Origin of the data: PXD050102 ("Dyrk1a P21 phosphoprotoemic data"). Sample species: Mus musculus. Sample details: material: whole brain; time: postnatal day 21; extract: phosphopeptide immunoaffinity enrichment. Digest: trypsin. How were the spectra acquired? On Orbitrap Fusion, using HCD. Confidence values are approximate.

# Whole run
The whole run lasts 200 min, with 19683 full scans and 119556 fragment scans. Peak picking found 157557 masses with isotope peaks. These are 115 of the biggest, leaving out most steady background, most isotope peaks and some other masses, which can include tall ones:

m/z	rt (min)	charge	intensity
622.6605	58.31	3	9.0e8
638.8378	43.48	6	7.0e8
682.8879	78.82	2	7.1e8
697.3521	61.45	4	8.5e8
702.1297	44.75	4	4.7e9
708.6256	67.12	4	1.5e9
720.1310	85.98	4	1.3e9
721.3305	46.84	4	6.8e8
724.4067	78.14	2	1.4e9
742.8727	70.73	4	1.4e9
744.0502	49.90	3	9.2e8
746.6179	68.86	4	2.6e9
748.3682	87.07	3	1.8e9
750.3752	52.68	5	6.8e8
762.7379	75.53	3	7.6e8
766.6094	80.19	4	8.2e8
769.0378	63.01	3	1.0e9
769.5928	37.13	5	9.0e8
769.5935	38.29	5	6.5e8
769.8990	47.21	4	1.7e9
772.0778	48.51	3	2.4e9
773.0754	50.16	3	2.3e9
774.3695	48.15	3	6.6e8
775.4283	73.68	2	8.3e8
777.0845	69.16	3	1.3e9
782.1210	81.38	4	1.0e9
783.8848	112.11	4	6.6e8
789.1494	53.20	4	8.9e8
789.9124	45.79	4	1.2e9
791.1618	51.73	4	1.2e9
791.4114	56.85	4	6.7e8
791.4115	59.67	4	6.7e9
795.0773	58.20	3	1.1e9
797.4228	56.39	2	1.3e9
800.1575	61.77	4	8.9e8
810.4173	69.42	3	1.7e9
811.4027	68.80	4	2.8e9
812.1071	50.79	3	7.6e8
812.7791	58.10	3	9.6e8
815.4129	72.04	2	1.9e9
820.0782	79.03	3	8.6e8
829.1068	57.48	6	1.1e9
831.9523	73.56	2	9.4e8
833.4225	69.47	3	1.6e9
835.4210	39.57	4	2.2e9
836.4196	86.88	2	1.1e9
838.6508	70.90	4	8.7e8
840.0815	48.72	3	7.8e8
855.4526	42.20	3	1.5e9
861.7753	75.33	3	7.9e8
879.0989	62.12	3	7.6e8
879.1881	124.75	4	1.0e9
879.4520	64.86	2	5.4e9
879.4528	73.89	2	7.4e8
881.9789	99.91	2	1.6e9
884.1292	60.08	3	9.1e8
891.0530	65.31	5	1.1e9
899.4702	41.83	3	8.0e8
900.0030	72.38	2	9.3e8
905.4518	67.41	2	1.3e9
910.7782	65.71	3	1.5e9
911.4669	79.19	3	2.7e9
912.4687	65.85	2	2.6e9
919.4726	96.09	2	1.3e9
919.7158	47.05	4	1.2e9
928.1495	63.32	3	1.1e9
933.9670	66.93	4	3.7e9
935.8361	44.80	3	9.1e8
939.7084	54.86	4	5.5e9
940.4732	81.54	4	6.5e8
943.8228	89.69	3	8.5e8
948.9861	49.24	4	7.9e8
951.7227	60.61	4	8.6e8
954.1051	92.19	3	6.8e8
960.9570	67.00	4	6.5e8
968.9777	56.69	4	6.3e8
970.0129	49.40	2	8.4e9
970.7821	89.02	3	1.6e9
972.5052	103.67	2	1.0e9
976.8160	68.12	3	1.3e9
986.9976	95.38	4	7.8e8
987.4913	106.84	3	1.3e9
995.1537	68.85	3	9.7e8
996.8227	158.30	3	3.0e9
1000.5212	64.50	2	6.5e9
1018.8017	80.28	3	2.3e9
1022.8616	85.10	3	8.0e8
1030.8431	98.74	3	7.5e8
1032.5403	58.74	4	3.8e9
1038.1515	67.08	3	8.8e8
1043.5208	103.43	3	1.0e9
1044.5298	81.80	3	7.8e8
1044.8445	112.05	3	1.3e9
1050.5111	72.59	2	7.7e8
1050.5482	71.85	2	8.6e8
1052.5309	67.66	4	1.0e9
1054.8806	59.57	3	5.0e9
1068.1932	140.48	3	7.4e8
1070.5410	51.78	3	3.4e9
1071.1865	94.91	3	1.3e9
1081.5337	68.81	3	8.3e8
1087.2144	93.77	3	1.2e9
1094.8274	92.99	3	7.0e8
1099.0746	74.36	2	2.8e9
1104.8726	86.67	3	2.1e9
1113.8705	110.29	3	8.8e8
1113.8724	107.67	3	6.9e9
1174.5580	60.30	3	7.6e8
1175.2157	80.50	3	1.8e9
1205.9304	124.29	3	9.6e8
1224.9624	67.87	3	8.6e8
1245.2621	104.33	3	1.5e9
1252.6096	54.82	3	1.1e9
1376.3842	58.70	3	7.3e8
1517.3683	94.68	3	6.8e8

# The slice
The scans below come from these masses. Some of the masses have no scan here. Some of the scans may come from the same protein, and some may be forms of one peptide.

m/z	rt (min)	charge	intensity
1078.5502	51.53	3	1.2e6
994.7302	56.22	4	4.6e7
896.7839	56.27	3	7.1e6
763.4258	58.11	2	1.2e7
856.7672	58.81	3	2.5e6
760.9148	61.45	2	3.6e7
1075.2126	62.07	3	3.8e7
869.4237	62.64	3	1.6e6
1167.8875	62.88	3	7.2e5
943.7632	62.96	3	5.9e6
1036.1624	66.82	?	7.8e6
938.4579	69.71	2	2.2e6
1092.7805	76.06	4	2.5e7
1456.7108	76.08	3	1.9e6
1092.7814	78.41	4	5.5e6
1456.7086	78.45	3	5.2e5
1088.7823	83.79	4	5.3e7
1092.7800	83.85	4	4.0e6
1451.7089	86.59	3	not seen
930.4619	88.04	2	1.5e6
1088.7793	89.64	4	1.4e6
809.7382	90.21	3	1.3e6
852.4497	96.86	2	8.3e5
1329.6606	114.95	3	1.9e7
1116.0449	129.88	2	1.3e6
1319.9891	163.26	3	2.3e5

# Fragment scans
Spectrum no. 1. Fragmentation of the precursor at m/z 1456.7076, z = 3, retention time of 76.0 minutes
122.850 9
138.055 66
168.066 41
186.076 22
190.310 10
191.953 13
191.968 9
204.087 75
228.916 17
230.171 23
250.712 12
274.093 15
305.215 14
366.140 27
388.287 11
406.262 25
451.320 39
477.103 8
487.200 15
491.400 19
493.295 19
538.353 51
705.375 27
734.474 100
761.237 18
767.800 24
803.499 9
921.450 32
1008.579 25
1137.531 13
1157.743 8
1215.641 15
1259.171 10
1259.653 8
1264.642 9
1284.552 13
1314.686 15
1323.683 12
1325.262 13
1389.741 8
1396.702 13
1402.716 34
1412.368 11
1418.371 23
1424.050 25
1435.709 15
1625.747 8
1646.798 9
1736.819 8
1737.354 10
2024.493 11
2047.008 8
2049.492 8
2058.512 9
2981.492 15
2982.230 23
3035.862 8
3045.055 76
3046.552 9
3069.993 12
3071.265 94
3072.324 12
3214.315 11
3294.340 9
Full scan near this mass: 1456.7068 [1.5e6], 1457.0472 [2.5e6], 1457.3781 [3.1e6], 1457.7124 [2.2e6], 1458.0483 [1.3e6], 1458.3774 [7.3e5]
Peak labels:
| m/z | ion |
|---|---|
| 305.22 | whole tag |
| 406.26 | b1 |
| 451.32 | y1 |
| 493.30 | b2 |
| 538.35 | y2 |
| 705.38 | b4 |
| 734.47 | y4 |
| 803.50 | y5-H3PO4 |
| 921.45 | b6 |
| 1008.58 | y13-H3PO4^2 |
| 1137.53 | b8 |
| 1215.64 | y17-H3PO4^2 |
| 1259.17 | y18-H3PO4^2 |
| 1264.64 | y17^2 |
| 1284.55 | b9 |
| 1389.74 | y10-H3PO4 |
| 1424.05 | parent-H3PO4^3 |
| 1625.75 | b12 |
Likeliest peptide: (+304.21)-TSPDTDSEM(+15.99)LIDQSPSDDK(+304.21)GHTEENLS(+79.97)PVSK(+304.21), probability 98%
From: Soluble lamin-associated protein of 75 kDa (Fam169a, Q5XG69)

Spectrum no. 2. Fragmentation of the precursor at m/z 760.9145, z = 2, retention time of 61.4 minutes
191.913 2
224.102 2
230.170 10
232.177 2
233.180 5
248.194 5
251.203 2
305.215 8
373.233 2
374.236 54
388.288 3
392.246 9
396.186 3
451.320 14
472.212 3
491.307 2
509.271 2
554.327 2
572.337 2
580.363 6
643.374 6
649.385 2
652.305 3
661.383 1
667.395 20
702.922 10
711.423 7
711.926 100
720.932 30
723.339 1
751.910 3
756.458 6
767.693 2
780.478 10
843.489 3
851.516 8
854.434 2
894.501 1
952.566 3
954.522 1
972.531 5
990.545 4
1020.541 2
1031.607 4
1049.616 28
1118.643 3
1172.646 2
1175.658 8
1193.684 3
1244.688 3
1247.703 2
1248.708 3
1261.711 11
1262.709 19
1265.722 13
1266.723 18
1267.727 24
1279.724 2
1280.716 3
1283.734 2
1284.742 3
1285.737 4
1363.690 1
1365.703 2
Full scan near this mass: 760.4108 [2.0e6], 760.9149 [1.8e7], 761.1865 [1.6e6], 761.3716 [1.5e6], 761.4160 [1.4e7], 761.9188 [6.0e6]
Peak labels:
| m/z | ion |
|---|---|
| 305.22 | whole tag |
| 451.32 | y1 |
| 472.21 | b1 |
| 572.34 | b3-H3PO4 |
| 580.36 | y2 |
| 643.37 | b4-H3PO4 |
| 649.39 | y3-H2O |
| 652.31 | b3-H2O |
| 667.40 | y3 |
| 711.93 | parent-H3PO4^2 |
| 723.34 | b4-H2O |
| 751.91 | parent-H2O^2 |
| 756.46 | b5-H3PO4 |
| 780.48 | y4 |
| 843.49 | b6-H3PO4 |
| 851.52 | y5 |
| 854.43 | b5 |
| 952.57 | y6 |
| 972.53 | b7-H3PO4 |
| 1031.61 | y7-H2O |
| 1049.62 | y7 |
Likeliest peptide: (+304.21)-S(+79.97)PTALSEK(+304.21), probability 99%
From: Zinc finger protein 318 (Znf318, Q99PP2)

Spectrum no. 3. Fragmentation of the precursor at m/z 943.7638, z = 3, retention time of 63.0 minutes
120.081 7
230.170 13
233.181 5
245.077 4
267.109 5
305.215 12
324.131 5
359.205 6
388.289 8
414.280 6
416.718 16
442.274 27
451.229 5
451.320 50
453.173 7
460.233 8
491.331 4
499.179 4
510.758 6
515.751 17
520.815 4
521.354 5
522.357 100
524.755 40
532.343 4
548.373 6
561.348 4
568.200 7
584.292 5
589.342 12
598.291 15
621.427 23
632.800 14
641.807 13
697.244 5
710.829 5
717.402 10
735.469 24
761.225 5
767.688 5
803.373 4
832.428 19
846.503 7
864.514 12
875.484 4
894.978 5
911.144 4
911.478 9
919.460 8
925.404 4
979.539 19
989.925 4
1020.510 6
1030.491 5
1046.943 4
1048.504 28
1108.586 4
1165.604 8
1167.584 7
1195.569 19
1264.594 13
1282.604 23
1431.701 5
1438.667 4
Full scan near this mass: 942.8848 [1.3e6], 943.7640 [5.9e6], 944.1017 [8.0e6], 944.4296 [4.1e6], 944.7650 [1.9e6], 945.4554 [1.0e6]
Peak labels:
| m/z | ion |
|---|---|
| 120.08 | F immonium |
| 245.08 | internal ED |
| 305.22 | whole tag |
| 359.21 | b3^2 |
| 414.28 | a1 |
| 416.72 | b4^2 |
| 442.27 | b1 |
| 451.23 | b5-H2O^2 |
| 451.32 | y1 |
| 460.23 | b5^2 |
| 515.75 | b6-H2O^2 |
| 522.36 | y2 |
| 524.76 | b6^2 |
| 561.35 | a2 |
| 589.34 | b2 |
| 598.29 | b7^2 |
| 621.43 | y3 |
| 632.80 | b8-H2O^2 |
| 641.81 | b8^2 |
| 717.40 | b3 |
| 735.47 | y4 |
| 832.43 | b4 |
| 846.50 | y5-H2O |
| 864.51 | y5 |
| 919.46 | b5 |
| 979.54 | y6 |
| 1020.51 | a6 |
| 1030.49 | b6-H2O |
| 1048.50 | b6 |
| 1108.59 | y7 |
| 1165.60 | y8 |
| 1167.58 | a7 |
| 1195.57 | b7 |
| 1264.59 | b8-H2O |
| 1282.60 | b8 |
| 1438.67 | b10-H3PO4 |
Likeliest peptide: (+304.21)-HFQDSEFSSS(+79.97)QGEDENVAK(+304.21), probability 70% or (+304.21)-HFQDSEFSS(+79.97)SQGEDENVAK(+304.21), probability 25%
The doubt is over which residue is modified.
From: Soluble lamin-associated protein of 75 kDa (Fam169a, Q5XG69)

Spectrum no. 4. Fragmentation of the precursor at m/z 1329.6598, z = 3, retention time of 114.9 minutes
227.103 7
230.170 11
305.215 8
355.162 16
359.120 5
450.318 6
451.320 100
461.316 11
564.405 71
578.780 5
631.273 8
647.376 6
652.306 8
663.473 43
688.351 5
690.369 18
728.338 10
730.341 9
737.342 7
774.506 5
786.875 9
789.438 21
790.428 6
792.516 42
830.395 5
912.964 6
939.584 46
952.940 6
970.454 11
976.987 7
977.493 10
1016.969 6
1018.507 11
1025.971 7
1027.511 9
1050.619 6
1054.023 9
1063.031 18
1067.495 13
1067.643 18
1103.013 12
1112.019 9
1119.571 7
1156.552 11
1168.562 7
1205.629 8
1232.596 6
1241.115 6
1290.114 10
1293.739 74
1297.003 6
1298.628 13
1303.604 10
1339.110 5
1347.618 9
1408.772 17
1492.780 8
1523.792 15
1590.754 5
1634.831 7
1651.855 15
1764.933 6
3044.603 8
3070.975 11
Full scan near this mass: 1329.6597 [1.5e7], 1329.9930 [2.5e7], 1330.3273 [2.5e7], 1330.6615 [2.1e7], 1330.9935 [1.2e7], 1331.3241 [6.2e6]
Peak labels:
| m/z | ion |
|---|---|
| 227.10 | internal PE |
| 305.22 | whole tag |
| 355.16 | internal PEQ |
| 359.12 | internal QDD |
| 451.32 | y1 |
| 461.32 | b1 |
| 564.41 | y2 |
| 578.78 | b7-H2O^2 |
| 631.27 | internal PEQFE |
| 647.38 | y8^2 |
| 652.31 | b8^2 |
| 663.47 | y3 |
| 690.37 | b3-H3PO4 |
| 730.34 | internal PEQFEV |
| 737.34 | b10-H2O^2 |
| 774.51 | y4-H2O |
| 786.88 | b11-H2O^2 |
| 789.44 | b4-H3PO4 |
| 792.52 | y4 |
| 830.40 | b12-H2O^2 |
| 912.96 | b15-H3PO4^2 |
| 939.58 | y5 |
| 952.94 | b15-H2O^2 |
| 970.45 | b5-H2O |
| 976.99 | b16-H3PO4^2 |
| 977.49 | b16-H3PO4^2 M+1 |
| 1016.97 | b16-H2O^2 |
| 1025.97 | b16^2 |
| 1027.51 | b17-H3PO4^2 |
| 1050.62 | y6-NH3 |
| 1063.03 | b18-H3PO4^2 |
| 1067.50 | b17-H2O^2 |
| 1067.64 | y6 |
| 1103.01 | b18-H2O^2 |
| 1112.02 | b18^2 |
| 1119.57 | b19-H3PO4^2 |
| 1156.55 | b7-H2O |
| 1168.56 | b19^2 |
| 1205.63 | b8-H3PO4 |
| 1232.60 | b20^2 |
| 1241.12 | b21-H3PO4^2 |
| 1290.11 | b21^2 |
| 1293.74 | y8 |
| 1297.00 | parent-H3PO4^3 |
| 1298.63 | b22-H3PO4^2 |
| 1303.60 | b8 |
| 1339.11 | b22-NH3^2 |
| 1347.62 | b22^2 |
| 1408.77 | y9 |
| 1492.78 | b11-H3PO4 |
| 1523.79 | y10 |
| 1590.75 | b11 |
| 1634.83 | y11-NH3 |
| 1651.86 | y11 |
| 1764.93 | y12 |
Likeliest peptide: (+304.21)-RC(+57.02)S(+79.97)VTSVESTVSSGTQTAIQDDPEQFEVIK(+304.21), probability 90% or (+304.21)-RC(+57.02)SVT(+79.97)SVESTVSSGTQTAIQDDPEQFEVIK(+304.21), probability 5%
The doubt is over which residue is modified.
From: Brefeldin A-inhibited guanine nucleotide-exchange protein 2 (Arfgef2, A2A5R2)

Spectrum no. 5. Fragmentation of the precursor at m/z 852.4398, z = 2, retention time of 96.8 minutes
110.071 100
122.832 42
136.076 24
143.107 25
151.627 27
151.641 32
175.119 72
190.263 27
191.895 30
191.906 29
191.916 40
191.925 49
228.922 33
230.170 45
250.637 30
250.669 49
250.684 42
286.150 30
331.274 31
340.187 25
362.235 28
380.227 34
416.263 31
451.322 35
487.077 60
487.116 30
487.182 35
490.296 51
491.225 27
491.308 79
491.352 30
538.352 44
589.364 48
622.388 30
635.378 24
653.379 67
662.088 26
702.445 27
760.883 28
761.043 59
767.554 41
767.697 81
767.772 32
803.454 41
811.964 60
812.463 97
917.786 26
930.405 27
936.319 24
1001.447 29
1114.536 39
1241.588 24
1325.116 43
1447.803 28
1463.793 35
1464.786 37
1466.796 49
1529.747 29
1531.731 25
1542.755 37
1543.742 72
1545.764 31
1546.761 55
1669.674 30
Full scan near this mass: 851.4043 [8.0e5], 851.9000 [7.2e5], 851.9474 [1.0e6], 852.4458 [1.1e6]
Peak labels:
| m/z | ion |
|---|---|
| 136.08 | Y immonium |
| 175.12 | y1 |
| 286.15 | y2-NH3 |
| 362.24 | b1 |
| 416.26 | y3 |
| 490.30 | b2 |
| 589.36 | b3 |
| 702.45 | b4 |
| 930.41 | y7 |
| 1001.45 | y8 |
| 1114.54 | y9 |
Likeliest peptide: (+304.21)-GQVLAAAY(+79.97)ELQR isolated at M+1, probability 99%
From: Spectrin beta chain (Sptbn2, Q68FG2)

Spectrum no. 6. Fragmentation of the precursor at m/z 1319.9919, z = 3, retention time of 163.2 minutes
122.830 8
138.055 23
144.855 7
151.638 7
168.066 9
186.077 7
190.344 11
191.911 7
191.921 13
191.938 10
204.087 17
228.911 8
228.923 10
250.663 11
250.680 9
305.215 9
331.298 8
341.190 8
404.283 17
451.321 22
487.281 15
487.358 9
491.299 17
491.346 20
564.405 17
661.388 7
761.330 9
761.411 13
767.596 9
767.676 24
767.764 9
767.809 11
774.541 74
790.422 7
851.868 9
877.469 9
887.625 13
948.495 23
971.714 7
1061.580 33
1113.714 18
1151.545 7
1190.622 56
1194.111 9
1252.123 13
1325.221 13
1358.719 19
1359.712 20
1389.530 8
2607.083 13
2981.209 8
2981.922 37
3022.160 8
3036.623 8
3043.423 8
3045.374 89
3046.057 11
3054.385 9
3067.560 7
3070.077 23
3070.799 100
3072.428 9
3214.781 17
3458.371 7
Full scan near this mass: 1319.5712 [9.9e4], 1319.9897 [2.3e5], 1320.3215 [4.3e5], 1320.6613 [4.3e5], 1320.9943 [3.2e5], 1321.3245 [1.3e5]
Peak labels:
| m/z | ion |
|---|---|
| 305.22 | whole tag |
| 404.28 | b1 |
| 451.32 | y1 |
| 564.41 | y2 |
| 661.39 | b4 |
| 774.54 | y4 |
| 790.42 | b5 |
| 887.63 | y5 |
| 948.50 | b7 |
| 1061.58 | b8 |
| 1113.71 | y7 |
| 1190.62 | b9 |
| 1358.72 | b11 |
| 1359.71 | b11 M+1 |
Likeliest peptide: (+304.21)-VAGEESALEPAPPSGSS(+79.97)PQC(+57.02)LGDGS(+79.97)PELPLLK(+304.21), probability 35% or (+304.21)-VAGEESALEPAPPSGS(+79.97)S(+79.97)PQC(+57.02)LGDGSPELPLLK(+304.21), probability 15% or (+304.21)-VAGEESALEPAPPS(+79.97)GSS(+79.97)PQC(+57.02)LGDGSPELPLLK(+304.21), probability 15% or (+304.21)-VAGEESALEPAPPS(+79.97)GSSPQC(+57.02)LGDGS(+79.97)PELPLLK(+304.21), probability 10%
The doubt is over which residue is modified.
From: Transcription factor E4F1 (E4f1, Q8CCE9), if the peptide is right

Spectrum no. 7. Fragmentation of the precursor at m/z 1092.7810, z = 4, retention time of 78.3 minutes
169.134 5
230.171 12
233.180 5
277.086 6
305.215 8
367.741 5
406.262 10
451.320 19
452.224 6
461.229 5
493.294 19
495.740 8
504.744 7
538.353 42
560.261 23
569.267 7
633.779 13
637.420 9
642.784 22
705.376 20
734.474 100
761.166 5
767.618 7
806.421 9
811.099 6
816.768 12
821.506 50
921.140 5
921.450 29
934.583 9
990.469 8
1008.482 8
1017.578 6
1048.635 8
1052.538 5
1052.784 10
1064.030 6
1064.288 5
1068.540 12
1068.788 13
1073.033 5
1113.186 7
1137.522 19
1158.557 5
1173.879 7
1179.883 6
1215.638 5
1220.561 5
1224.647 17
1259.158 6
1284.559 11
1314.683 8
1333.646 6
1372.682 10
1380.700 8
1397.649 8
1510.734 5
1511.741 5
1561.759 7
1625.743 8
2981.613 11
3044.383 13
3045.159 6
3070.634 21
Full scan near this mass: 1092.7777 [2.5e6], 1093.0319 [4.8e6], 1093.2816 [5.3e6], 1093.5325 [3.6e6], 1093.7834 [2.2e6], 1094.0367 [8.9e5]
Same neutral mass as scan 1, in a different charge state, but 2 min later. A modification may sit on another residue here, which would move the fragments between the two sites. Shared peaks include that scan's b4, b6, b8, b9, b12, y1, y2 and y4.
Peak labels:
| m/z | ion |
|---|---|
| 277.09 | internal EM(+15.99) |
| 305.22 | whole tag |
| 367.74 | y4^2 |
| 406.26 | b1 |
| 451.32 | y1 |
| 493.29 | b2 |
| 538.35 | y2 |
| 637.42 | y3 |
| 705.38 | b4 |
| 734.47 | y4 |
| 806.42 | b5 |
| 816.77 | y17^3 |
| 821.51 | y5 |
| 921.45 | b6 |
| 934.58 | y6 |
| 990.47 | b7-H2O |
| 1008.48 | b7 |
| 1017.58 | y13^2 |
| 1048.64 | y7 |
| 1137.52 | b8 |
| 1215.64 | y17-H2O^2 |
| 1220.56 | b9-CH4SO |
| 1224.65 | y17^2 |
| 1259.16 | y18-H3PO4^2 |
| 1284.56 | b9 |
| 1333.65 | b10-CH4SO |
| 1380.70 | y20-H3PO4^2 |
| 1397.65 | b10 |
| 1510.73 | b11 |
| 1511.74 | b11 M+1 |
| 1561.76 | b12-CH4SO |
| 1625.74 | b12 |
| 3044.38 | b22-H2O |
Likeliest peptide: (+304.21)-TSPDTDSEM(+15.99)LIDQS(+79.97)PSDDK(+304.21)GHTEENLSPVSK(+304.21), probability 95% or (+304.21)-TSPDTDSEM(+15.99)LIDQSPS(+79.97)DDK(+304.21)GHTEENLSPVSK(+304.21), probability 5%
The doubt is over which residue is modified.
From: Soluble lamin-associated protein of 75 kDa (Fam169a, Q5XG69)

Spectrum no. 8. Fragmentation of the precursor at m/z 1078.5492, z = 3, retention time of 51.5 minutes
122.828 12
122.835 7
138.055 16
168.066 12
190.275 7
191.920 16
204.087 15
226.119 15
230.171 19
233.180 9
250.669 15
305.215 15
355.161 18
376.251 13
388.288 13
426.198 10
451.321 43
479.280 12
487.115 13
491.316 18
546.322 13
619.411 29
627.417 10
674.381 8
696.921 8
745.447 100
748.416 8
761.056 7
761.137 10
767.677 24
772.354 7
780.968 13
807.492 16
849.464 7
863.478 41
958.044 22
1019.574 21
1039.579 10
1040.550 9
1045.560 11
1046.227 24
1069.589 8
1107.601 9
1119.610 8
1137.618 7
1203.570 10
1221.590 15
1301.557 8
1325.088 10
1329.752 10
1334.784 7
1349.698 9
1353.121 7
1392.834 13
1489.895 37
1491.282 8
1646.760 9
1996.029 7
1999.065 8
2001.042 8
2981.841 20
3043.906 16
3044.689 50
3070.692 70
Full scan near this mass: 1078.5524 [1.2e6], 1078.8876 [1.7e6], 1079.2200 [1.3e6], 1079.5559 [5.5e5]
Peak labels:
| m/z | ion |
|---|---|
| 305.22 | whole tag |
| 355.16 | internal PQE |
| 376.25 | b1 |
| 426.20 | internal PQEA |
| 451.32 | y1 |
| 546.32 | b3-H3PO4 |
| 627.42 | internal PPK(+304.21) |
| 674.38 | b5-H3PO4 |
| 696.92 | y7^2 |
| 745.45 | y8^2 |
| 748.42 | y4-H2O |
| 772.35 | b5 |
| 780.97 | y9^2 |
| 863.48 | y5 |
| 958.04 | y12^2 |
| 1221.59 | b10-H3PO4 |
| 1301.56 | b10-H2O |
| 1392.83 | y7 |
| 1489.90 | y8 |
Likeliest peptide: (+304.21)-ATS(+79.97)GAC(+57.02)TASQPQEAPPK(+304.21)PAEDK(+304.21), probability 70% or (+304.21)-AT(+79.97)SGAC(+57.02)TASQPQEAPPK(+304.21)PAEDK(+304.21), probability 15%
The doubt is over which residue is modified.
From: Putative lipid scramblase CLPTM1 (Clptm1, Q8VBZ3)

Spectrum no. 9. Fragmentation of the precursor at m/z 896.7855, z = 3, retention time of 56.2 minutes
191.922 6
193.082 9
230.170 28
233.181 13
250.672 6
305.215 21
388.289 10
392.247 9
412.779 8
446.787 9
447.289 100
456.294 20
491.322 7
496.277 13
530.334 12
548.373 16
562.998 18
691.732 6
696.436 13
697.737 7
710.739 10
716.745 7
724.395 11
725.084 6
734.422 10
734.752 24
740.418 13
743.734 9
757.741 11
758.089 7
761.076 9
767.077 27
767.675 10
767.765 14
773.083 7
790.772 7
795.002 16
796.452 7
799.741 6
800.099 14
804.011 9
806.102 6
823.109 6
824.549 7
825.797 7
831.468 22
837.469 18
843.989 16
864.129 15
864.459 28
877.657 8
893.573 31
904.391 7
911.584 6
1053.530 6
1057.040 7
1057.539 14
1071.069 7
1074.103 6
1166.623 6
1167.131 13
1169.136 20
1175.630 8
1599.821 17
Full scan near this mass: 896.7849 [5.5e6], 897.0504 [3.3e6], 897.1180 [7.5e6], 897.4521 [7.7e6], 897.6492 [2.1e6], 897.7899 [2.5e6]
Peak labels:
| m/z | ion |
|---|---|
| 193.08 | y2 |
| 305.22 | whole tag |
| 392.25 | b1 |
| 412.78 | b2^2 |
| 447.29 | b3-H3PO4^2 |
| 496.28 | b3^2 |
| 824.55 | b2 |
| 843.99 | b7-H3PO4^2 |
| 864.13 | parent-H3PO4^3 |
| 864.46 | parent-H3PO4^3 M+1 |
| 893.57 | b3-H3PO4 |
| 904.39 | y9 |
| 1599.82 | y13-H3PO4 |
Likeliest peptide: (+304.21)-SK(+304.21)S(+79.97)PPK(+304.21)S(+79.97)PEEEGAVSS, probability 90%
From: Serine/arginine-rich splicing factor 2 (Srsf2, Q62093)

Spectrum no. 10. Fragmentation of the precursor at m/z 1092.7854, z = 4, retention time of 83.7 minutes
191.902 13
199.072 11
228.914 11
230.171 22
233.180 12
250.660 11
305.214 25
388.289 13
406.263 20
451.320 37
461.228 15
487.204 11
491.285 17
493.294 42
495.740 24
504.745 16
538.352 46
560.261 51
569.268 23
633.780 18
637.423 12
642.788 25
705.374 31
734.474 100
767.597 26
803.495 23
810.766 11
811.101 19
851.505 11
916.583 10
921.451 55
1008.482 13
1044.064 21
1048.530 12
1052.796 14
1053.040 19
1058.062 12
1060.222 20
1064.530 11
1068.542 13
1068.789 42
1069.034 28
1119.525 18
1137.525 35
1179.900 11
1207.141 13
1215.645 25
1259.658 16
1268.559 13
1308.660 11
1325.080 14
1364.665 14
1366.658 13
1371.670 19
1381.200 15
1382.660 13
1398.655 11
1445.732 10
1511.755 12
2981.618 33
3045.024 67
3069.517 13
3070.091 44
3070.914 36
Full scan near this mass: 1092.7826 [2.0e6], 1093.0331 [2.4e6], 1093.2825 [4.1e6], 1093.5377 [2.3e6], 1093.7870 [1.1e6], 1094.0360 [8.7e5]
The same neutral mass as scan 1, in a different charge state, but 8 min later. The peaks in common include that scan's b1, b2, b4, b6, b8, y1, y2 and y4.
Peak labels:
| m/z | ion |
|---|---|
| 305.21 | whole tag |
| 406.26 | b1 |
| 451.32 | y1 |
| 493.29 | b2 |
| 538.35 | y2 |
| 637.42 | y3 |
| 705.37 | b4 |
| 734.47 | y4 |
| 803.50 | y5-H3PO4 |
| 916.58 | y6-H3PO4 |
| 921.45 | b6 |
| 1008.48 | b7 |
| 1137.53 | b8 |
| 1215.65 | y17-H3PO4^2 |
Likeliest peptide: (+304.21)-TSPDTDSEM(+15.99)LIDQSPSDDK(+304.21)GHTEENLS(+79.97)PVSK(+304.21), probability 90%
From: Soluble lamin-associated protein of 75 kDa (Fam169a, Q5XG69)

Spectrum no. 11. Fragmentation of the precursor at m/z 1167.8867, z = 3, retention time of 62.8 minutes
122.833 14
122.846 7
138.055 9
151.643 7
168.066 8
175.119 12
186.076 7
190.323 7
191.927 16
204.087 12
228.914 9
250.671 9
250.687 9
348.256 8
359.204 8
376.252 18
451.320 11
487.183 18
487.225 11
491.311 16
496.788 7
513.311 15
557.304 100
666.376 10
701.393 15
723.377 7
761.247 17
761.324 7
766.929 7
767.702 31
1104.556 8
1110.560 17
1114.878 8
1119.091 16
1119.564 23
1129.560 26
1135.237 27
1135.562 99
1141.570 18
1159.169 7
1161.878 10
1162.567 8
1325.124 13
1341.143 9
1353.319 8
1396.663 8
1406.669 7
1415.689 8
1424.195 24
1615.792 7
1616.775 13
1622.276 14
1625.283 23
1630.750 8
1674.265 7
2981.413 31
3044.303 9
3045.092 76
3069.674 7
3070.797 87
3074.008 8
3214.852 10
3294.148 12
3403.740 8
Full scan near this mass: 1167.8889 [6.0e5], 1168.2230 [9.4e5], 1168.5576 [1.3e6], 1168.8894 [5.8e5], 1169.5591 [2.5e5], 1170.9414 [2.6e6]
Peak labels:
| m/z | ion |
|---|---|
| 175.12 | y1 |
| 348.26 | a1 |
| 376.25 | b1 |
| 496.79 | y9-H3PO4^2 |
| 513.31 | b2 |
| 557.30 | y5 |
| 666.38 | y12-H3PO4^2 |
| 701.39 | b4 |
| 723.38 | y7-H3PO4 |
| 1129.56 | y22-H3PO4^2 |
| 1135.24 | parent-H3PO4^3 |
| 1135.56 | parent-H3PO4^3 M+1 |
| 1161.88 | parent-H2O^3 |
| 1341.14 | b24^2 |
| 1424.20 | b26-H3PO4^2 |
Likeliest peptide: (+304.21)-AHTSPSSSSSSSSSSGFAEPLEIRPS(+79.97)PPTSR, probability 90%
From: Calmodulin-binding transcription activator 2 (Camta2, Q80Y50)

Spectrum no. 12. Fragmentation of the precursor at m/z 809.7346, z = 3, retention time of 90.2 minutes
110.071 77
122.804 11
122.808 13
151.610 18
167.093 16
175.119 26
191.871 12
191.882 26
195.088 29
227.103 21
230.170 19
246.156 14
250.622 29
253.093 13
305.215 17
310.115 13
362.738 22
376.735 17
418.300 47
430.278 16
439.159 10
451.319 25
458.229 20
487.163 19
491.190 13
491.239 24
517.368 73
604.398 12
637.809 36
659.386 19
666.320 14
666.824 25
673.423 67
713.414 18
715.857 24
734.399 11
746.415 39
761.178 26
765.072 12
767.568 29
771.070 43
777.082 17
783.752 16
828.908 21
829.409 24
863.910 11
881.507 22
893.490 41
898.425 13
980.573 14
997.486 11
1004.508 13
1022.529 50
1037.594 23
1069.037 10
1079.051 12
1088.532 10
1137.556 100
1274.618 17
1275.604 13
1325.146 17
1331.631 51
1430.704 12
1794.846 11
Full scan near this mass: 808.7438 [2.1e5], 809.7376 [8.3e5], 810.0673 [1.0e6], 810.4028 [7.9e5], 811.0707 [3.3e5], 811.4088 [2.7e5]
Peak labels:
| m/z | ion |
|---|---|
| 110.07 | H immonium |
| 167.09 | internal GH-CO |
| 175.12 | y1 |
| 195.09 | internal GH |
| 227.10 | internal PE |
| 246.16 | y2 |
| 253.09 | internal HD |
| 305.22 | whole tag |
| 310.12 | internal GHD |
| 418.30 | b1 |
| 430.28 | y4 |
| 439.16 | internal GHDE |
| 517.37 | b2 |
| 604.40 | b3 |
| 637.81 | y11^2 |
| 659.39 | y6 |
| 666.32 | y12^2 |
| 673.42 | b4-H3PO4 |
| 715.86 | y13^2 |
| 746.42 | y7 |
| 777.08 | parent-H3PO4^3 |
| 828.91 | y15^2 |
| 829.41 | y15^2 M+1 |
| 893.49 | y8 |
| 997.49 | b6 |
| 1004.51 | y9-H2O |
| 1022.53 | y9 |
| 1137.56 | y10 |
| 1274.62 | y11 |
| 1331.63 | y12 |
| 1430.70 | y13 |
Likeliest peptide: (+304.21)-LVSS(+79.97)PEVGHDEFSTQALAR, probability 98%
From: Spectrin beta chain (Sptbn2, Q68FG2)

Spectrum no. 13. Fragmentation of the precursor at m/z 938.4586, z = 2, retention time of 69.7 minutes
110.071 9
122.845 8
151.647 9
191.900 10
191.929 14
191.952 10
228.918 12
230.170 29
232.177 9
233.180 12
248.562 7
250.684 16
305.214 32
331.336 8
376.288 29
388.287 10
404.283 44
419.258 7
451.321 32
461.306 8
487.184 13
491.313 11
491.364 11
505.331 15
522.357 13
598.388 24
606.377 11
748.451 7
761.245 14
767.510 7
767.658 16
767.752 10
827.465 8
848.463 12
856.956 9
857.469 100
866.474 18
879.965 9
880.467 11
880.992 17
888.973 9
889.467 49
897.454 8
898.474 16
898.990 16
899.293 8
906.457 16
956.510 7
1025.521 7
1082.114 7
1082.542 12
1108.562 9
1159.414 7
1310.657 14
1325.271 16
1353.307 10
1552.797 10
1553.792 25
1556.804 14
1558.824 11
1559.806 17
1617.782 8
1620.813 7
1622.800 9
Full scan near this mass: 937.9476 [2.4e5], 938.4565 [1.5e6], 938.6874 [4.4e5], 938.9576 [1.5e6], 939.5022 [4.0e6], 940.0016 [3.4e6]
Peak labels:
| m/z | ion |
|---|---|
| 305.21 | whole tag |
| 376.29 | a1 |
| 404.28 | b1 |
| 451.32 | y1 |
| 505.33 | b2 |
| 598.39 | y2 |
| 606.38 | b3 |
| 827.47 | y4 |
| 889.47 | parent-H3PO4^2 |
| 906.46 | parent-CH4SO^2 |
| 956.51 | y5 |
| 1025.52 | y6-H3PO4 |
Likeliest peptide: (+304.21)-VTTM(+15.99)S(+79.97)ENDFK(+304.21), probability 98%
From: Junctional adhesion molecule B (Jam2, Q9JI59)

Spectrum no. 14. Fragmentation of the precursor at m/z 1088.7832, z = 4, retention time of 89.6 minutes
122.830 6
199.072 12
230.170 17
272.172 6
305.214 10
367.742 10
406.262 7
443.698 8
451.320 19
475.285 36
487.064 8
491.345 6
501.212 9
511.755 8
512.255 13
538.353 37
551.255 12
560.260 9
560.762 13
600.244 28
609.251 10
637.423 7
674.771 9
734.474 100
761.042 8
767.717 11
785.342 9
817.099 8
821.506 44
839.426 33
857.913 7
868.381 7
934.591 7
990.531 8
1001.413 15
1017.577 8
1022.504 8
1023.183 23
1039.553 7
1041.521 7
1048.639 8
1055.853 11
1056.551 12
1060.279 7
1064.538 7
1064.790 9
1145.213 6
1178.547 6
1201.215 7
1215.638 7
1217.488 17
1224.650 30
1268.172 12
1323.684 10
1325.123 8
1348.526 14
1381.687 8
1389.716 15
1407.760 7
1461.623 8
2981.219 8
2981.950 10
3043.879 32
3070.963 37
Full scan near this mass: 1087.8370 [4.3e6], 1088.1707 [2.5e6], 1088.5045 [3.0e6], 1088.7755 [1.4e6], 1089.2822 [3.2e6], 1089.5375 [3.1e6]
Relative to scan 7, the neutral mass is about 15.99 Da lighter. The peaks in common include scan 7's y3, y4, y4^2, y5, y6, y7, y13^2 and y17^2.
Peak labels:
| m/z | ion |
|---|---|
| 305.21 | whole tag |
| 367.74 | y4^2 |
| 406.26 | b1 |
| 451.32 | y1 |
| 475.29 | b2-H3PO4 |
| 538.35 | y2 |
| 637.42 | y3 |
| 734.47 | y4 |
| 785.34 | b4 |
| 821.51 | y5 |
| 868.38 | b5-H2O |
| 934.59 | y6 |
| 1001.41 | b6 |
| 1017.58 | y13^2 |
| 1048.64 | y7 |
| 1215.64 | y17-H2O^2 |
| 1217.49 | b8 |
| 1224.65 | y17^2 |
| 1268.17 | y18^2 |
| 1323.68 | y19-NH3^2 |
| 1348.53 | b9 |
| 1389.72 | y20^2 |
| 1407.76 | y10 |
| 1461.62 | b10 |
Likeliest peptide: (+304.21)-TS(+79.97)PDTDSEMLIDQSPSDDK(+304.21)GHTEENLSPVSK(+304.21), probability 98%
From: Soluble lamin-associated protein of 75 kDa (Fam169a, Q5XG69)

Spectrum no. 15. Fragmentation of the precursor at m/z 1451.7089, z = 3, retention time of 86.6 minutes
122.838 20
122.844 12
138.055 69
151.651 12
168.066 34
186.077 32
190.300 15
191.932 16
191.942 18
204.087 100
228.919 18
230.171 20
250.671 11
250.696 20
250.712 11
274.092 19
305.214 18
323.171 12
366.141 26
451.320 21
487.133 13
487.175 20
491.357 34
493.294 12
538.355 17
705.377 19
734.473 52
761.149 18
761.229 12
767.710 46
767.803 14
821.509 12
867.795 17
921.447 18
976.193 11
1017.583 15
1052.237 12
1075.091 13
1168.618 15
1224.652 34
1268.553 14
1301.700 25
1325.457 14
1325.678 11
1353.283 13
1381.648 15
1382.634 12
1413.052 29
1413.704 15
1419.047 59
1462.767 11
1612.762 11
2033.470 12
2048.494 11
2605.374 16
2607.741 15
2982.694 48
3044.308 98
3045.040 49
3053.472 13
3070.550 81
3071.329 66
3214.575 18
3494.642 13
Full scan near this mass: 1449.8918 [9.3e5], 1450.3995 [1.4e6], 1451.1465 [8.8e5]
Peak labels:
| m/z | ion |
|---|---|
| 305.21 | whole tag |
| 451.32 | y1 |
| 493.29 | b2 |
| 538.36 | y2 |
| 705.38 | b4 |
| 734.47 | y4 |
| 821.51 | y5 |
| 921.45 | b6 |
| 1017.58 | y13^2 |
| 1075.09 | y14^2 |
| 1224.65 | y17^2 |
| 1268.55 | b9 |
| 1381.65 | b10 |
Likeliest peptide: (+304.21)-TSPDTDSEMLIDQS(+79.97)PSDDK(+304.21)GHTEENLSPVSK(+304.21) isolated at M+1, probability 85%
From: Soluble lamin-associated protein of 75 kDa (Fam169a, Q5XG69)

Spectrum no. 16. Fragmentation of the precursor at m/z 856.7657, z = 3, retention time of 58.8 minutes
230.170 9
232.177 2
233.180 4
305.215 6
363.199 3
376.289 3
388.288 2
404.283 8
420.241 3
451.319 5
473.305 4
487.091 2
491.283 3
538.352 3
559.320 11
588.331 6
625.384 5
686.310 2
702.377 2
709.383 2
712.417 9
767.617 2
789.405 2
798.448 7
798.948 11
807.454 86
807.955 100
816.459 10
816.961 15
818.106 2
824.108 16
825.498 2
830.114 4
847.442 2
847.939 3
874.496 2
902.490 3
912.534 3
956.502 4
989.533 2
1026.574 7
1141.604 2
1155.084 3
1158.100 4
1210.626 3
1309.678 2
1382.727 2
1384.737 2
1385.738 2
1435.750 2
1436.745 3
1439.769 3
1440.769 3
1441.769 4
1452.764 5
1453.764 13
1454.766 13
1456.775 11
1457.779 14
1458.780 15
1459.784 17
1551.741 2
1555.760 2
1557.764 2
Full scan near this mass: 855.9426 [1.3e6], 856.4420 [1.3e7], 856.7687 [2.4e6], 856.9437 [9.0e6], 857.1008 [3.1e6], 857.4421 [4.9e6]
Peak labels:
| m/z | ion |
|---|---|
| 305.22 | whole tag |
| 363.20 | y3 |
| 420.24 | b1 |
| 491.28 | b2 |
| 559.32 | y5 |
| 709.38 | b4 |
| 824.11 | parent-H3PO4^3 |
| 956.50 | b13-H3PO4^2 |
Likeliest peptide: (+304.21)-DAFASTSEGPEK(+304.21)T(+79.97)PVSTR, probability 40% or (+304.21)-DAFAS(+79.97)TSEGPEK(+304.21)TPVSTR, probability 25% or (+304.21)-DAFASTS(+79.97)EGPEK(+304.21)TPVSTR, probability 15% or (+304.21)-DAFAST(+79.97)SEGPEK(+304.21)TPVSTR, probability 10%
The doubt is over which residue is modified.
From: Soluble lamin-associated protein of 75 kDa (Fam169a, Q5XG69)

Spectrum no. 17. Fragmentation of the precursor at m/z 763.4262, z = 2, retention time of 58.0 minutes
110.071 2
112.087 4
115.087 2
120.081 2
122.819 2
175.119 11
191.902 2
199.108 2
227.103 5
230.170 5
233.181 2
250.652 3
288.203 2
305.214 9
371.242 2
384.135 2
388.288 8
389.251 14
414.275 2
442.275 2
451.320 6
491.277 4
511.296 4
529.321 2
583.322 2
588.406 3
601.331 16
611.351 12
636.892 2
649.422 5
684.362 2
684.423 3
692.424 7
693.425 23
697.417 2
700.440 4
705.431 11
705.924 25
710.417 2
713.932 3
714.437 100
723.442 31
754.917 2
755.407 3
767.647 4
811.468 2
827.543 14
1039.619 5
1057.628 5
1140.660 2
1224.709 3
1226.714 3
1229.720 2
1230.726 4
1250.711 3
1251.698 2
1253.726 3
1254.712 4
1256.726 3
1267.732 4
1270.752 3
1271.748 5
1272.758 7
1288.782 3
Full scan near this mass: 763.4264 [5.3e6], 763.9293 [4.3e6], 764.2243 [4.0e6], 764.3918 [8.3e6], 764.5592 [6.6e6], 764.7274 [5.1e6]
Peak labels:
| m/z | ion |
|---|---|
| 112.09 | R-NH3 immonium |
| 175.12 | y1 |
| 288.20 | y2 |
| 305.21 | whole tag |
| 371.24 | y3-H2O |
| 389.25 | y3 |
| 414.28 | b5-H3PO4^2 |
| 583.32 | y5-H2O |
| 588.41 | b3 |
| 601.33 | y5 |
| 684.36 | y6-H3PO4 |
| 714.44 | parent-H3PO4^2 |
| 754.92 | parent-NH3^2 |
| 827.54 | b5-H3PO4 |
| 1039.62 | b7-H3PO4 |
| 1140.66 | b8-H3PO4 |
Likeliest peptide: (+304.21)-GILRT(+79.97)PDTIR, probability 99%
From: Clathrin heavy chain 1 (Cltc, Q68FD5)

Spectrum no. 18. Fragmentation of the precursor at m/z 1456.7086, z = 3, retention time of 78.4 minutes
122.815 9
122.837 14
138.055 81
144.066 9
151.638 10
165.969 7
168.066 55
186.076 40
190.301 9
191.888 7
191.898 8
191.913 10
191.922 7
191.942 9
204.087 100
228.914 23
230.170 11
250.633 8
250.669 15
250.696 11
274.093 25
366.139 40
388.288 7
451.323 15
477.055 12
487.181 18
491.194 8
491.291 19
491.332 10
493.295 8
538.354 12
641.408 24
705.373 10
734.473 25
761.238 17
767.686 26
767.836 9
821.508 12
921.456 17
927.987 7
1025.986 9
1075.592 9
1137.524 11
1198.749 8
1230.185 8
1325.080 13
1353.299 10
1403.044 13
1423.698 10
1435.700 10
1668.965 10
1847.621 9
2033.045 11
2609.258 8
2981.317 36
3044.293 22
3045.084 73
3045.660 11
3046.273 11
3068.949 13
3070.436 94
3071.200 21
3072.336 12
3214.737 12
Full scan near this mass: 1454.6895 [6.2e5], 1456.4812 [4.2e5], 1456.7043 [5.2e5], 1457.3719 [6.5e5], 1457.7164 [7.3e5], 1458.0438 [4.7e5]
The same precursor as scan 1, but 2 min later. A modification may sit on another residue here, which would move the fragments between the two sites. The peaks in common include that scan's b2, b4, b6, b8, y1, y2 and y4.
Peak labels:
| m/z | ion |
|---|---|
| 451.32 | y1 |
| 493.30 | b2 |
| 538.35 | y2 |
| 705.37 | b4 |
| 734.47 | y4 |
| 821.51 | y5 |
| 921.46 | b6 |
| 1137.52 | b8 |
Likeliest peptide: (+304.21)-TSPDTDSEM(+15.99)LIDQS(+79.97)PSDDK(+304.21)GHTEENLSPVSK(+304.21), probability 50% or (+304.21)-TSPDTDSEM(+15.99)LIDQSPS(+79.97)DDK(+304.21)GHTEENLSPVSK(+304.21), probability 20% or (+304.21)-TSPDTDS(+79.97)EM(+15.99)LIDQSPSDDK(+304.21)GHTEENLSPVSK(+304.21), probability 10% or (+304.21)-TSPDTDSEM(+15.99)LIDQSPSDDK(+304.21)GHT(+79.97)EENLSPVSK(+304.21), probability 10%
The doubt is over which residue is modified.
From: Soluble lamin-associated protein of 75 kDa (Fam169a, Q5XG69)

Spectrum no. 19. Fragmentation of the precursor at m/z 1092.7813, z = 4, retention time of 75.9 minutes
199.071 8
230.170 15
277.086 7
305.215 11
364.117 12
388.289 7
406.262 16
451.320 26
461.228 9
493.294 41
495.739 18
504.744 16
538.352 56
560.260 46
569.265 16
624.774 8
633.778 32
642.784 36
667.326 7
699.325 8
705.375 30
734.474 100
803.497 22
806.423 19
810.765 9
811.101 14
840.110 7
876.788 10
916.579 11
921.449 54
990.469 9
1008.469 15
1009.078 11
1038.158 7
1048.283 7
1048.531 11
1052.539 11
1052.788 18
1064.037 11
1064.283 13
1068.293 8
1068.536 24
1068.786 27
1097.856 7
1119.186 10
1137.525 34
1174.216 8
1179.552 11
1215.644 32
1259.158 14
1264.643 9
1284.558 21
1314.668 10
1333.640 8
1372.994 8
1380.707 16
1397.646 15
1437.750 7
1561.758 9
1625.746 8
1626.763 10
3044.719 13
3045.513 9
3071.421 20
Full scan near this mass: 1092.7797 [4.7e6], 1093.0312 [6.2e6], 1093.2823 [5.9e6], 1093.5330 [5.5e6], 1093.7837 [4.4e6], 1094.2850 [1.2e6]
Same precursor as scan 7, but 2 min earlier. A modification may sit on another residue here, which would move the fragments between the two sites. Recurring here: scan 7's b6, b8, b9, b10, b12, y1, y2 and y4.
Peak labels:
| m/z | ion |
|---|---|
| 277.09 | internal EM(+15.99) |
| 305.22 | whole tag |
| 364.12 | internal SEM(+15.99) |
| 406.26 | b1 |
| 451.32 | y1 |
| 493.29 | b2 |
| 538.35 | y2 |
| 705.38 | b4 |
| 734.47 | y4 |
| 803.50 | y5-H3PO4 |
| 806.42 | b5 |
| 916.58 | y6-H3PO4 |
| 921.45 | b6 |
| 990.47 | b7-H2O |
| 1068.29 | parent-H3PO4^4 |
| 1068.54 | parent-H3PO4^4 M+1 |
| 1068.79 | parent-H3PO4^4 M+2 |
| 1137.53 | b8 |
| 1215.64 | y17-H3PO4^2 |
| 1259.16 | y18-H3PO4^2 |
| 1284.56 | b9 |
| 1333.64 | b10-CH4SO |
| 1380.71 | y20-H3PO4^2 |
| 1397.65 | b10 |
| 1561.76 | b12-CH4SO |
| 1625.75 | b12 |
| 1626.76 | b12 M+1 |
Likeliest peptide: (+304.21)-TSPDTDSEM(+15.99)LIDQSPSDDK(+304.21)GHTEENLS(+79.97)PVSK(+304.21), probability 98%
From: Soluble lamin-associated protein of 75 kDa (Fam169a, Q5XG69)

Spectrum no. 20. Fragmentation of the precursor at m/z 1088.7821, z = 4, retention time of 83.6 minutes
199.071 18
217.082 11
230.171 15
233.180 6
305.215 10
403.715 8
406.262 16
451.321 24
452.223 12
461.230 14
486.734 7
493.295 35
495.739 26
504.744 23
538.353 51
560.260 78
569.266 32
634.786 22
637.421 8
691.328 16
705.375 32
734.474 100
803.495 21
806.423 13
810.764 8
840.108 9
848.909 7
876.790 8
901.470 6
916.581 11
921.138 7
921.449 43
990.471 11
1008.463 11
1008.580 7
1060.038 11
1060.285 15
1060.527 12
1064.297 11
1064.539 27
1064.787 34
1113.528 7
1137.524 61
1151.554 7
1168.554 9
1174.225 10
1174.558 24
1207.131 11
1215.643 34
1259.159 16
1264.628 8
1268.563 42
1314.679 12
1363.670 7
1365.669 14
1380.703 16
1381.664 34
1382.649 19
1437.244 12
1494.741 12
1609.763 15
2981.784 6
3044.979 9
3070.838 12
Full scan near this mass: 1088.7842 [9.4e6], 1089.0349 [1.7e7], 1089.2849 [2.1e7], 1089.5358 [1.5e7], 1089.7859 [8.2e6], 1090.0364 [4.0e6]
Same precursor as scan 14, but 6 min earlier. A modification may sit on another residue here, which would move the fragments between the two sites. Shared peaks include that scan's b1, y1, y2, y3 and y4.
Peak labels:
| m/z | ion |
|---|---|
| 199.07 | internal DT-H2O |
| 217.08 | internal DT |
| 305.22 | whole tag |
| 406.26 | b1 |
| 451.32 | y1 |
| 493.30 | b2 |
| 538.35 | y2 |
| 637.42 | y3 |
| 705.38 | b4 |
| 734.47 | y4 |
| 803.50 | y5-H3PO4 |
| 806.42 | b5 |
| 901.47 | y5 |
| 916.58 | y6-H3PO4 |
| 921.45 | b6 |
| 990.47 | b7-H2O |
| 1008.58 | y13-H3PO4^2 |
| 1113.53 | b25^3 |
| 1137.52 | b8 |
| 1215.64 | y17-H3PO4^2 |
| 1259.16 | y18-H3PO4^2 |
| 1264.63 | y17^2 |
| 1268.56 | b9 |
| 1363.67 | y19-NH3^2 |
| 1380.70 | y20-H3PO4^2 |
| 1437.24 | y21-H3PO4^2 |
| 1494.74 | b11 |
| 1609.76 | b12 |
Likeliest peptide: (+304.21)-TSPDTDSEMLIDQSPSDDK(+304.21)GHTEENLS(+79.97)PVSK(+304.21), probability 99%
From: Soluble lamin-associated protein of 75 kDa (Fam169a, Q5XG69)

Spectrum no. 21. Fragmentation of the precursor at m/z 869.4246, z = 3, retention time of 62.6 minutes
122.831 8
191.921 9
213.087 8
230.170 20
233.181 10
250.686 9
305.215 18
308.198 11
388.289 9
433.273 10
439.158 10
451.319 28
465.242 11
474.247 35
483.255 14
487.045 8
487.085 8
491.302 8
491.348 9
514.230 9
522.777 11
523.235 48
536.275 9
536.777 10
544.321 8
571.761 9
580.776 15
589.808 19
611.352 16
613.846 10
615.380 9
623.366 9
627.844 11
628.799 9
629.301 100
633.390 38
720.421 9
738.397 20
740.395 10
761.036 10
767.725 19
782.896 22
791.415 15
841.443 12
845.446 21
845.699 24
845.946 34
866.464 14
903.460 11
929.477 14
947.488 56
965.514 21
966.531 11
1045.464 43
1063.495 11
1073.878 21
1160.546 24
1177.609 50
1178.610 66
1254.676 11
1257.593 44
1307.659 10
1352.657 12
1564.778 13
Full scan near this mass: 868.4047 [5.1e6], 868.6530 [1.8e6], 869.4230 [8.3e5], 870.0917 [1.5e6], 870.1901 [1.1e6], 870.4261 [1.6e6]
Peak labels:
| m/z | ion |
|---|---|
| 305.22 | whole tag |
| 433.27 | b1 |
| 544.32 | y5 |
| 615.38 | b3-H2O |
| 633.39 | b3 |
| 720.42 | b4 |
| 738.40 | y7 |
| 866.46 | y8 |
| 1177.61 | y11 |
| 1178.61 | y11 M+1 |
Likeliest peptide: (+304.21)-QSLSS(+79.97)ADNLEPDVQGHQVAAR, probability 85%
From: Brefeldin A-inhibited guanine nucleotide-exchange protein 2 (Arfgef2, A2A5R2)

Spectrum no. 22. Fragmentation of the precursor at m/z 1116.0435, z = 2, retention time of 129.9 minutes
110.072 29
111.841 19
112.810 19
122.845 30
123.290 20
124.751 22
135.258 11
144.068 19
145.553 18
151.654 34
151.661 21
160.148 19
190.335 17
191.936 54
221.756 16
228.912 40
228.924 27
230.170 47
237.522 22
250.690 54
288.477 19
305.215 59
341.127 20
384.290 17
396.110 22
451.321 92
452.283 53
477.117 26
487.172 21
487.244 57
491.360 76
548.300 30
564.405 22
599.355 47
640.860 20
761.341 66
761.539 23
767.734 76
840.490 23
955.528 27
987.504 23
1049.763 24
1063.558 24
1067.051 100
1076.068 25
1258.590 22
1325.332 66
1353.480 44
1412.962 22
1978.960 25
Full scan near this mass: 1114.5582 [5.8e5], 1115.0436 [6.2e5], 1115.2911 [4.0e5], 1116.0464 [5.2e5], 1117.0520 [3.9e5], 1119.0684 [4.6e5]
Peak labels:
| m/z | ion |
|---|---|
| 305.22 | whole tag |
| 451.32 | y1 |
| 452.28 | b1 |
| 564.41 | y2 |
| 599.36 | b2 |
| 840.49 | b4 |
| 955.53 | b5 |
| 1063.56 | y7-H3PO4 |
| 1067.05 | parent-H3PO4^2 |
Likeliest peptide: (+304.21)-FFIQDDDS(+79.97)GEELK(+304.21), probability 99%
From: Calmodulin-binding transcription activator 2 (Camta2, Q80Y50)

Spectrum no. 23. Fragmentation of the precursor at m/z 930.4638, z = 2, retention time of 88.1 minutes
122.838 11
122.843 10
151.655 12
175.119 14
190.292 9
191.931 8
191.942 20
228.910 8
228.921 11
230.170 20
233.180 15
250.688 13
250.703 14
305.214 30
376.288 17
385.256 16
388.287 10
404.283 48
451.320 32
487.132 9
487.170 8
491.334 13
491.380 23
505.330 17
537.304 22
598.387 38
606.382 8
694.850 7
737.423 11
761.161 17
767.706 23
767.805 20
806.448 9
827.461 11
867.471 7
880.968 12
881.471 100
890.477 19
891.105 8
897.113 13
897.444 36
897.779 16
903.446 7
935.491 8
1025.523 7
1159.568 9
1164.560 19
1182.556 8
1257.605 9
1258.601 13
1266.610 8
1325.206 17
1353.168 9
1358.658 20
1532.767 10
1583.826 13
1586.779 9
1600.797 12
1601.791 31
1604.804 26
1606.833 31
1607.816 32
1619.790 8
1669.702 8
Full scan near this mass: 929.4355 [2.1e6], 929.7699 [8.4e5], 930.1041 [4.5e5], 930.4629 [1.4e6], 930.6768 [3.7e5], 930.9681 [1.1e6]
Compared with scan 13, the neutral mass is about 15.99 Da lighter. The peaks in common include that scan's b1, b2, b3, y1, y2 and y4.
Peak labels:
| m/z | ion |
|---|---|
| 305.21 | whole tag |
| 376.29 | a1 |
| 404.28 | b1 |
| 451.32 | y1 |
| 505.33 | b2 |
| 598.39 | y2 |
| 606.38 | b3 |
| 737.42 | b4 |
| 806.45 | b5-H3PO4 |
| 827.46 | y4 |
| 881.47 | parent-H3PO4^2 |
| 935.49 | b6-H3PO4 |
| 1025.52 | y6-H3PO4 |
| 1164.56 | b8-H3PO4 |
| 1257.61 | y8-H3PO4 |
| 1258.60 | y8-H3PO4 M+1 |
| 1358.66 | y9-H3PO4 |
Likeliest peptide: (+304.21)-VTTMS(+79.97)ENDFK(+304.21), probability 99%
From: Junctional adhesion molecule B (Jam2, Q9JI59)

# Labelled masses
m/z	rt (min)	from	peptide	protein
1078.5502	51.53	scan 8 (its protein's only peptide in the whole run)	(+304.21)-ATS(+79.97)GAC(+57.02)TASQPQEAPPK(+304.21)PAEDK(+304.21) (site uncertain)	Clptm1 (rests on one peptide)
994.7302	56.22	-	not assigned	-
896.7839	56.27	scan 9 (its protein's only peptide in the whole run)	(+304.21)-SK(+304.21)S(+79.97)PPK(+304.21)S(+79.97)PEEEGAVSS	Srsf2 (rests on one peptide)
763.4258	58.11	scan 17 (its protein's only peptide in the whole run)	(+304.21)-GILRT(+79.97)PDTIR	Cltc (rests on one peptide)
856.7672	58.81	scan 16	(+304.21)-DAFASTSEGPEK(+304.21)T(+79.97)PVSTR (site uncertain)	Fam169a
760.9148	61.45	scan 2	(+304.21)-S(+79.97)PTALSEK(+304.21)	Znf318
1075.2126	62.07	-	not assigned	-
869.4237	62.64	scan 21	(+304.21)-QSLSS(+79.97)ADNLEPDVQGHQVAAR	Arfgef2
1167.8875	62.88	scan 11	(+304.21)-AHTSPSSSSSSSSSSGFAEPLEIRPS(+79.97)PPTSR	Camta2
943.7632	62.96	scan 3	(+304.21)-HFQDSEFSSS(+79.97)QGEDENVAK(+304.21) (site uncertain)	Fam169a
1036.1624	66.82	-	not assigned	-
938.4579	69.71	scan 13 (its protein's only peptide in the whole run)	(+304.21)-VTTM(+15.99)S(+79.97)ENDFK(+304.21)	Jam2 (rests on one peptide)
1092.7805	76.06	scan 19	(+304.21)-TSPDTDSEM(+15.99)LIDQSPSDDK(+304.21)GHTEENLS(+79.97)PVSK(+304.21)	Fam169a
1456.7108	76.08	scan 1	(+304.21)-TSPDTDSEM(+15.99)LIDQSPSDDK(+304.21)GHTEENLS(+79.97)PVSK(+304.21)	Fam169a
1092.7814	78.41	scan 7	(+304.21)-TSPDTDSEM(+15.99)LIDQS(+79.97)PSDDK(+304.21)GHTEENLSPVSK(+304.21) (site uncertain)	Fam169a
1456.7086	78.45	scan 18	(+304.21)-TSPDTDSEM(+15.99)LIDQS(+79.97)PSDDK(+304.21)GHTEENLSPVSK(+304.21) (site uncertain)	Fam169a
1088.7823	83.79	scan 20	(+304.21)-TSPDTDSEMLIDQSPSDDK(+304.21)GHTEENLS(+79.97)PVSK(+304.21)	Fam169a
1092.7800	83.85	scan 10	(+304.21)-TSPDTDSEM(+15.99)LIDQSPSDDK(+304.21)GHTEENLS(+79.97)PVSK(+304.21)	Fam169a
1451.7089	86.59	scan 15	(+304.21)-TSPDTDSEMLIDQS(+79.97)PSDDK(+304.21)GHTEENLSPVSK(+304.21) isolated at M+1	Fam169a
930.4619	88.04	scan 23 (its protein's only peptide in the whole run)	(+304.21)-VTTMS(+79.97)ENDFK(+304.21)	Jam2 (rests on one peptide)
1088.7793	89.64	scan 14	(+304.21)-TS(+79.97)PDTDSEMLIDQSPSDDK(+304.21)GHTEENLSPVSK(+304.21)	Fam169a
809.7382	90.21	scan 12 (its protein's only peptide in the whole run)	(+304.21)-LVSS(+79.97)PEVGHDEFSTQALAR	Sptbn2 (rests on one peptide)
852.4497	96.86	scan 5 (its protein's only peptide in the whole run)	(+304.21)-GQVLAAAY(+79.97)ELQR isolated at M+1	Sptbn2 (rests on one peptide)
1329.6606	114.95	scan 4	(+304.21)-RC(+57.02)S(+79.97)VTSVESTVSSGTQTAIQDDPEQFEVIK(+304.21) (site uncertain)	Arfgef2
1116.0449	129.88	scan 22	(+304.21)-FFIQDDDS(+79.97)GEELK(+304.21)	Camta2
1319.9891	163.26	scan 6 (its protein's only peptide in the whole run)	(+304.21)-VAGEESALEPAPPSGSS(+79.97)PQC(+57.02)LGDGS(+79.97)PELPLLK(+304.21) (only a guess)	E4f1, if the peptide is right (rests on one peptide)

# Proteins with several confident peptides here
- Scans 1, 3, 7, 10, 14, 15, 16, 18, 19 and 20: 3 peptides of Soluble lamin-associated protein of 75 kDa (Fam169a, Q5XG69). These scans cover residues 308-325, 339-357 and 486-516 of its 665 residues.
- Scans 4 and 21: 2 peptides of Brefeldin A-inhibited guanine nucleotide-exchange protein 2 (Arfgef2, A2A5R2). These scans cover residues 352-372 and 619-648 of its 1792 residues.
- Scans 5 and 12: 2 peptides of Spectrin beta chain (Sptbn2, Q68FG2). These scans cover residues 769-787 and 1794-1805 of its 2388 residues.
- Scans 11 and 22: 2 peptides of Calmodulin-binding transcription activator 2 (Camta2, Q80Y50). These scans cover residues 291-321 and 448-460 of its 1208 residues.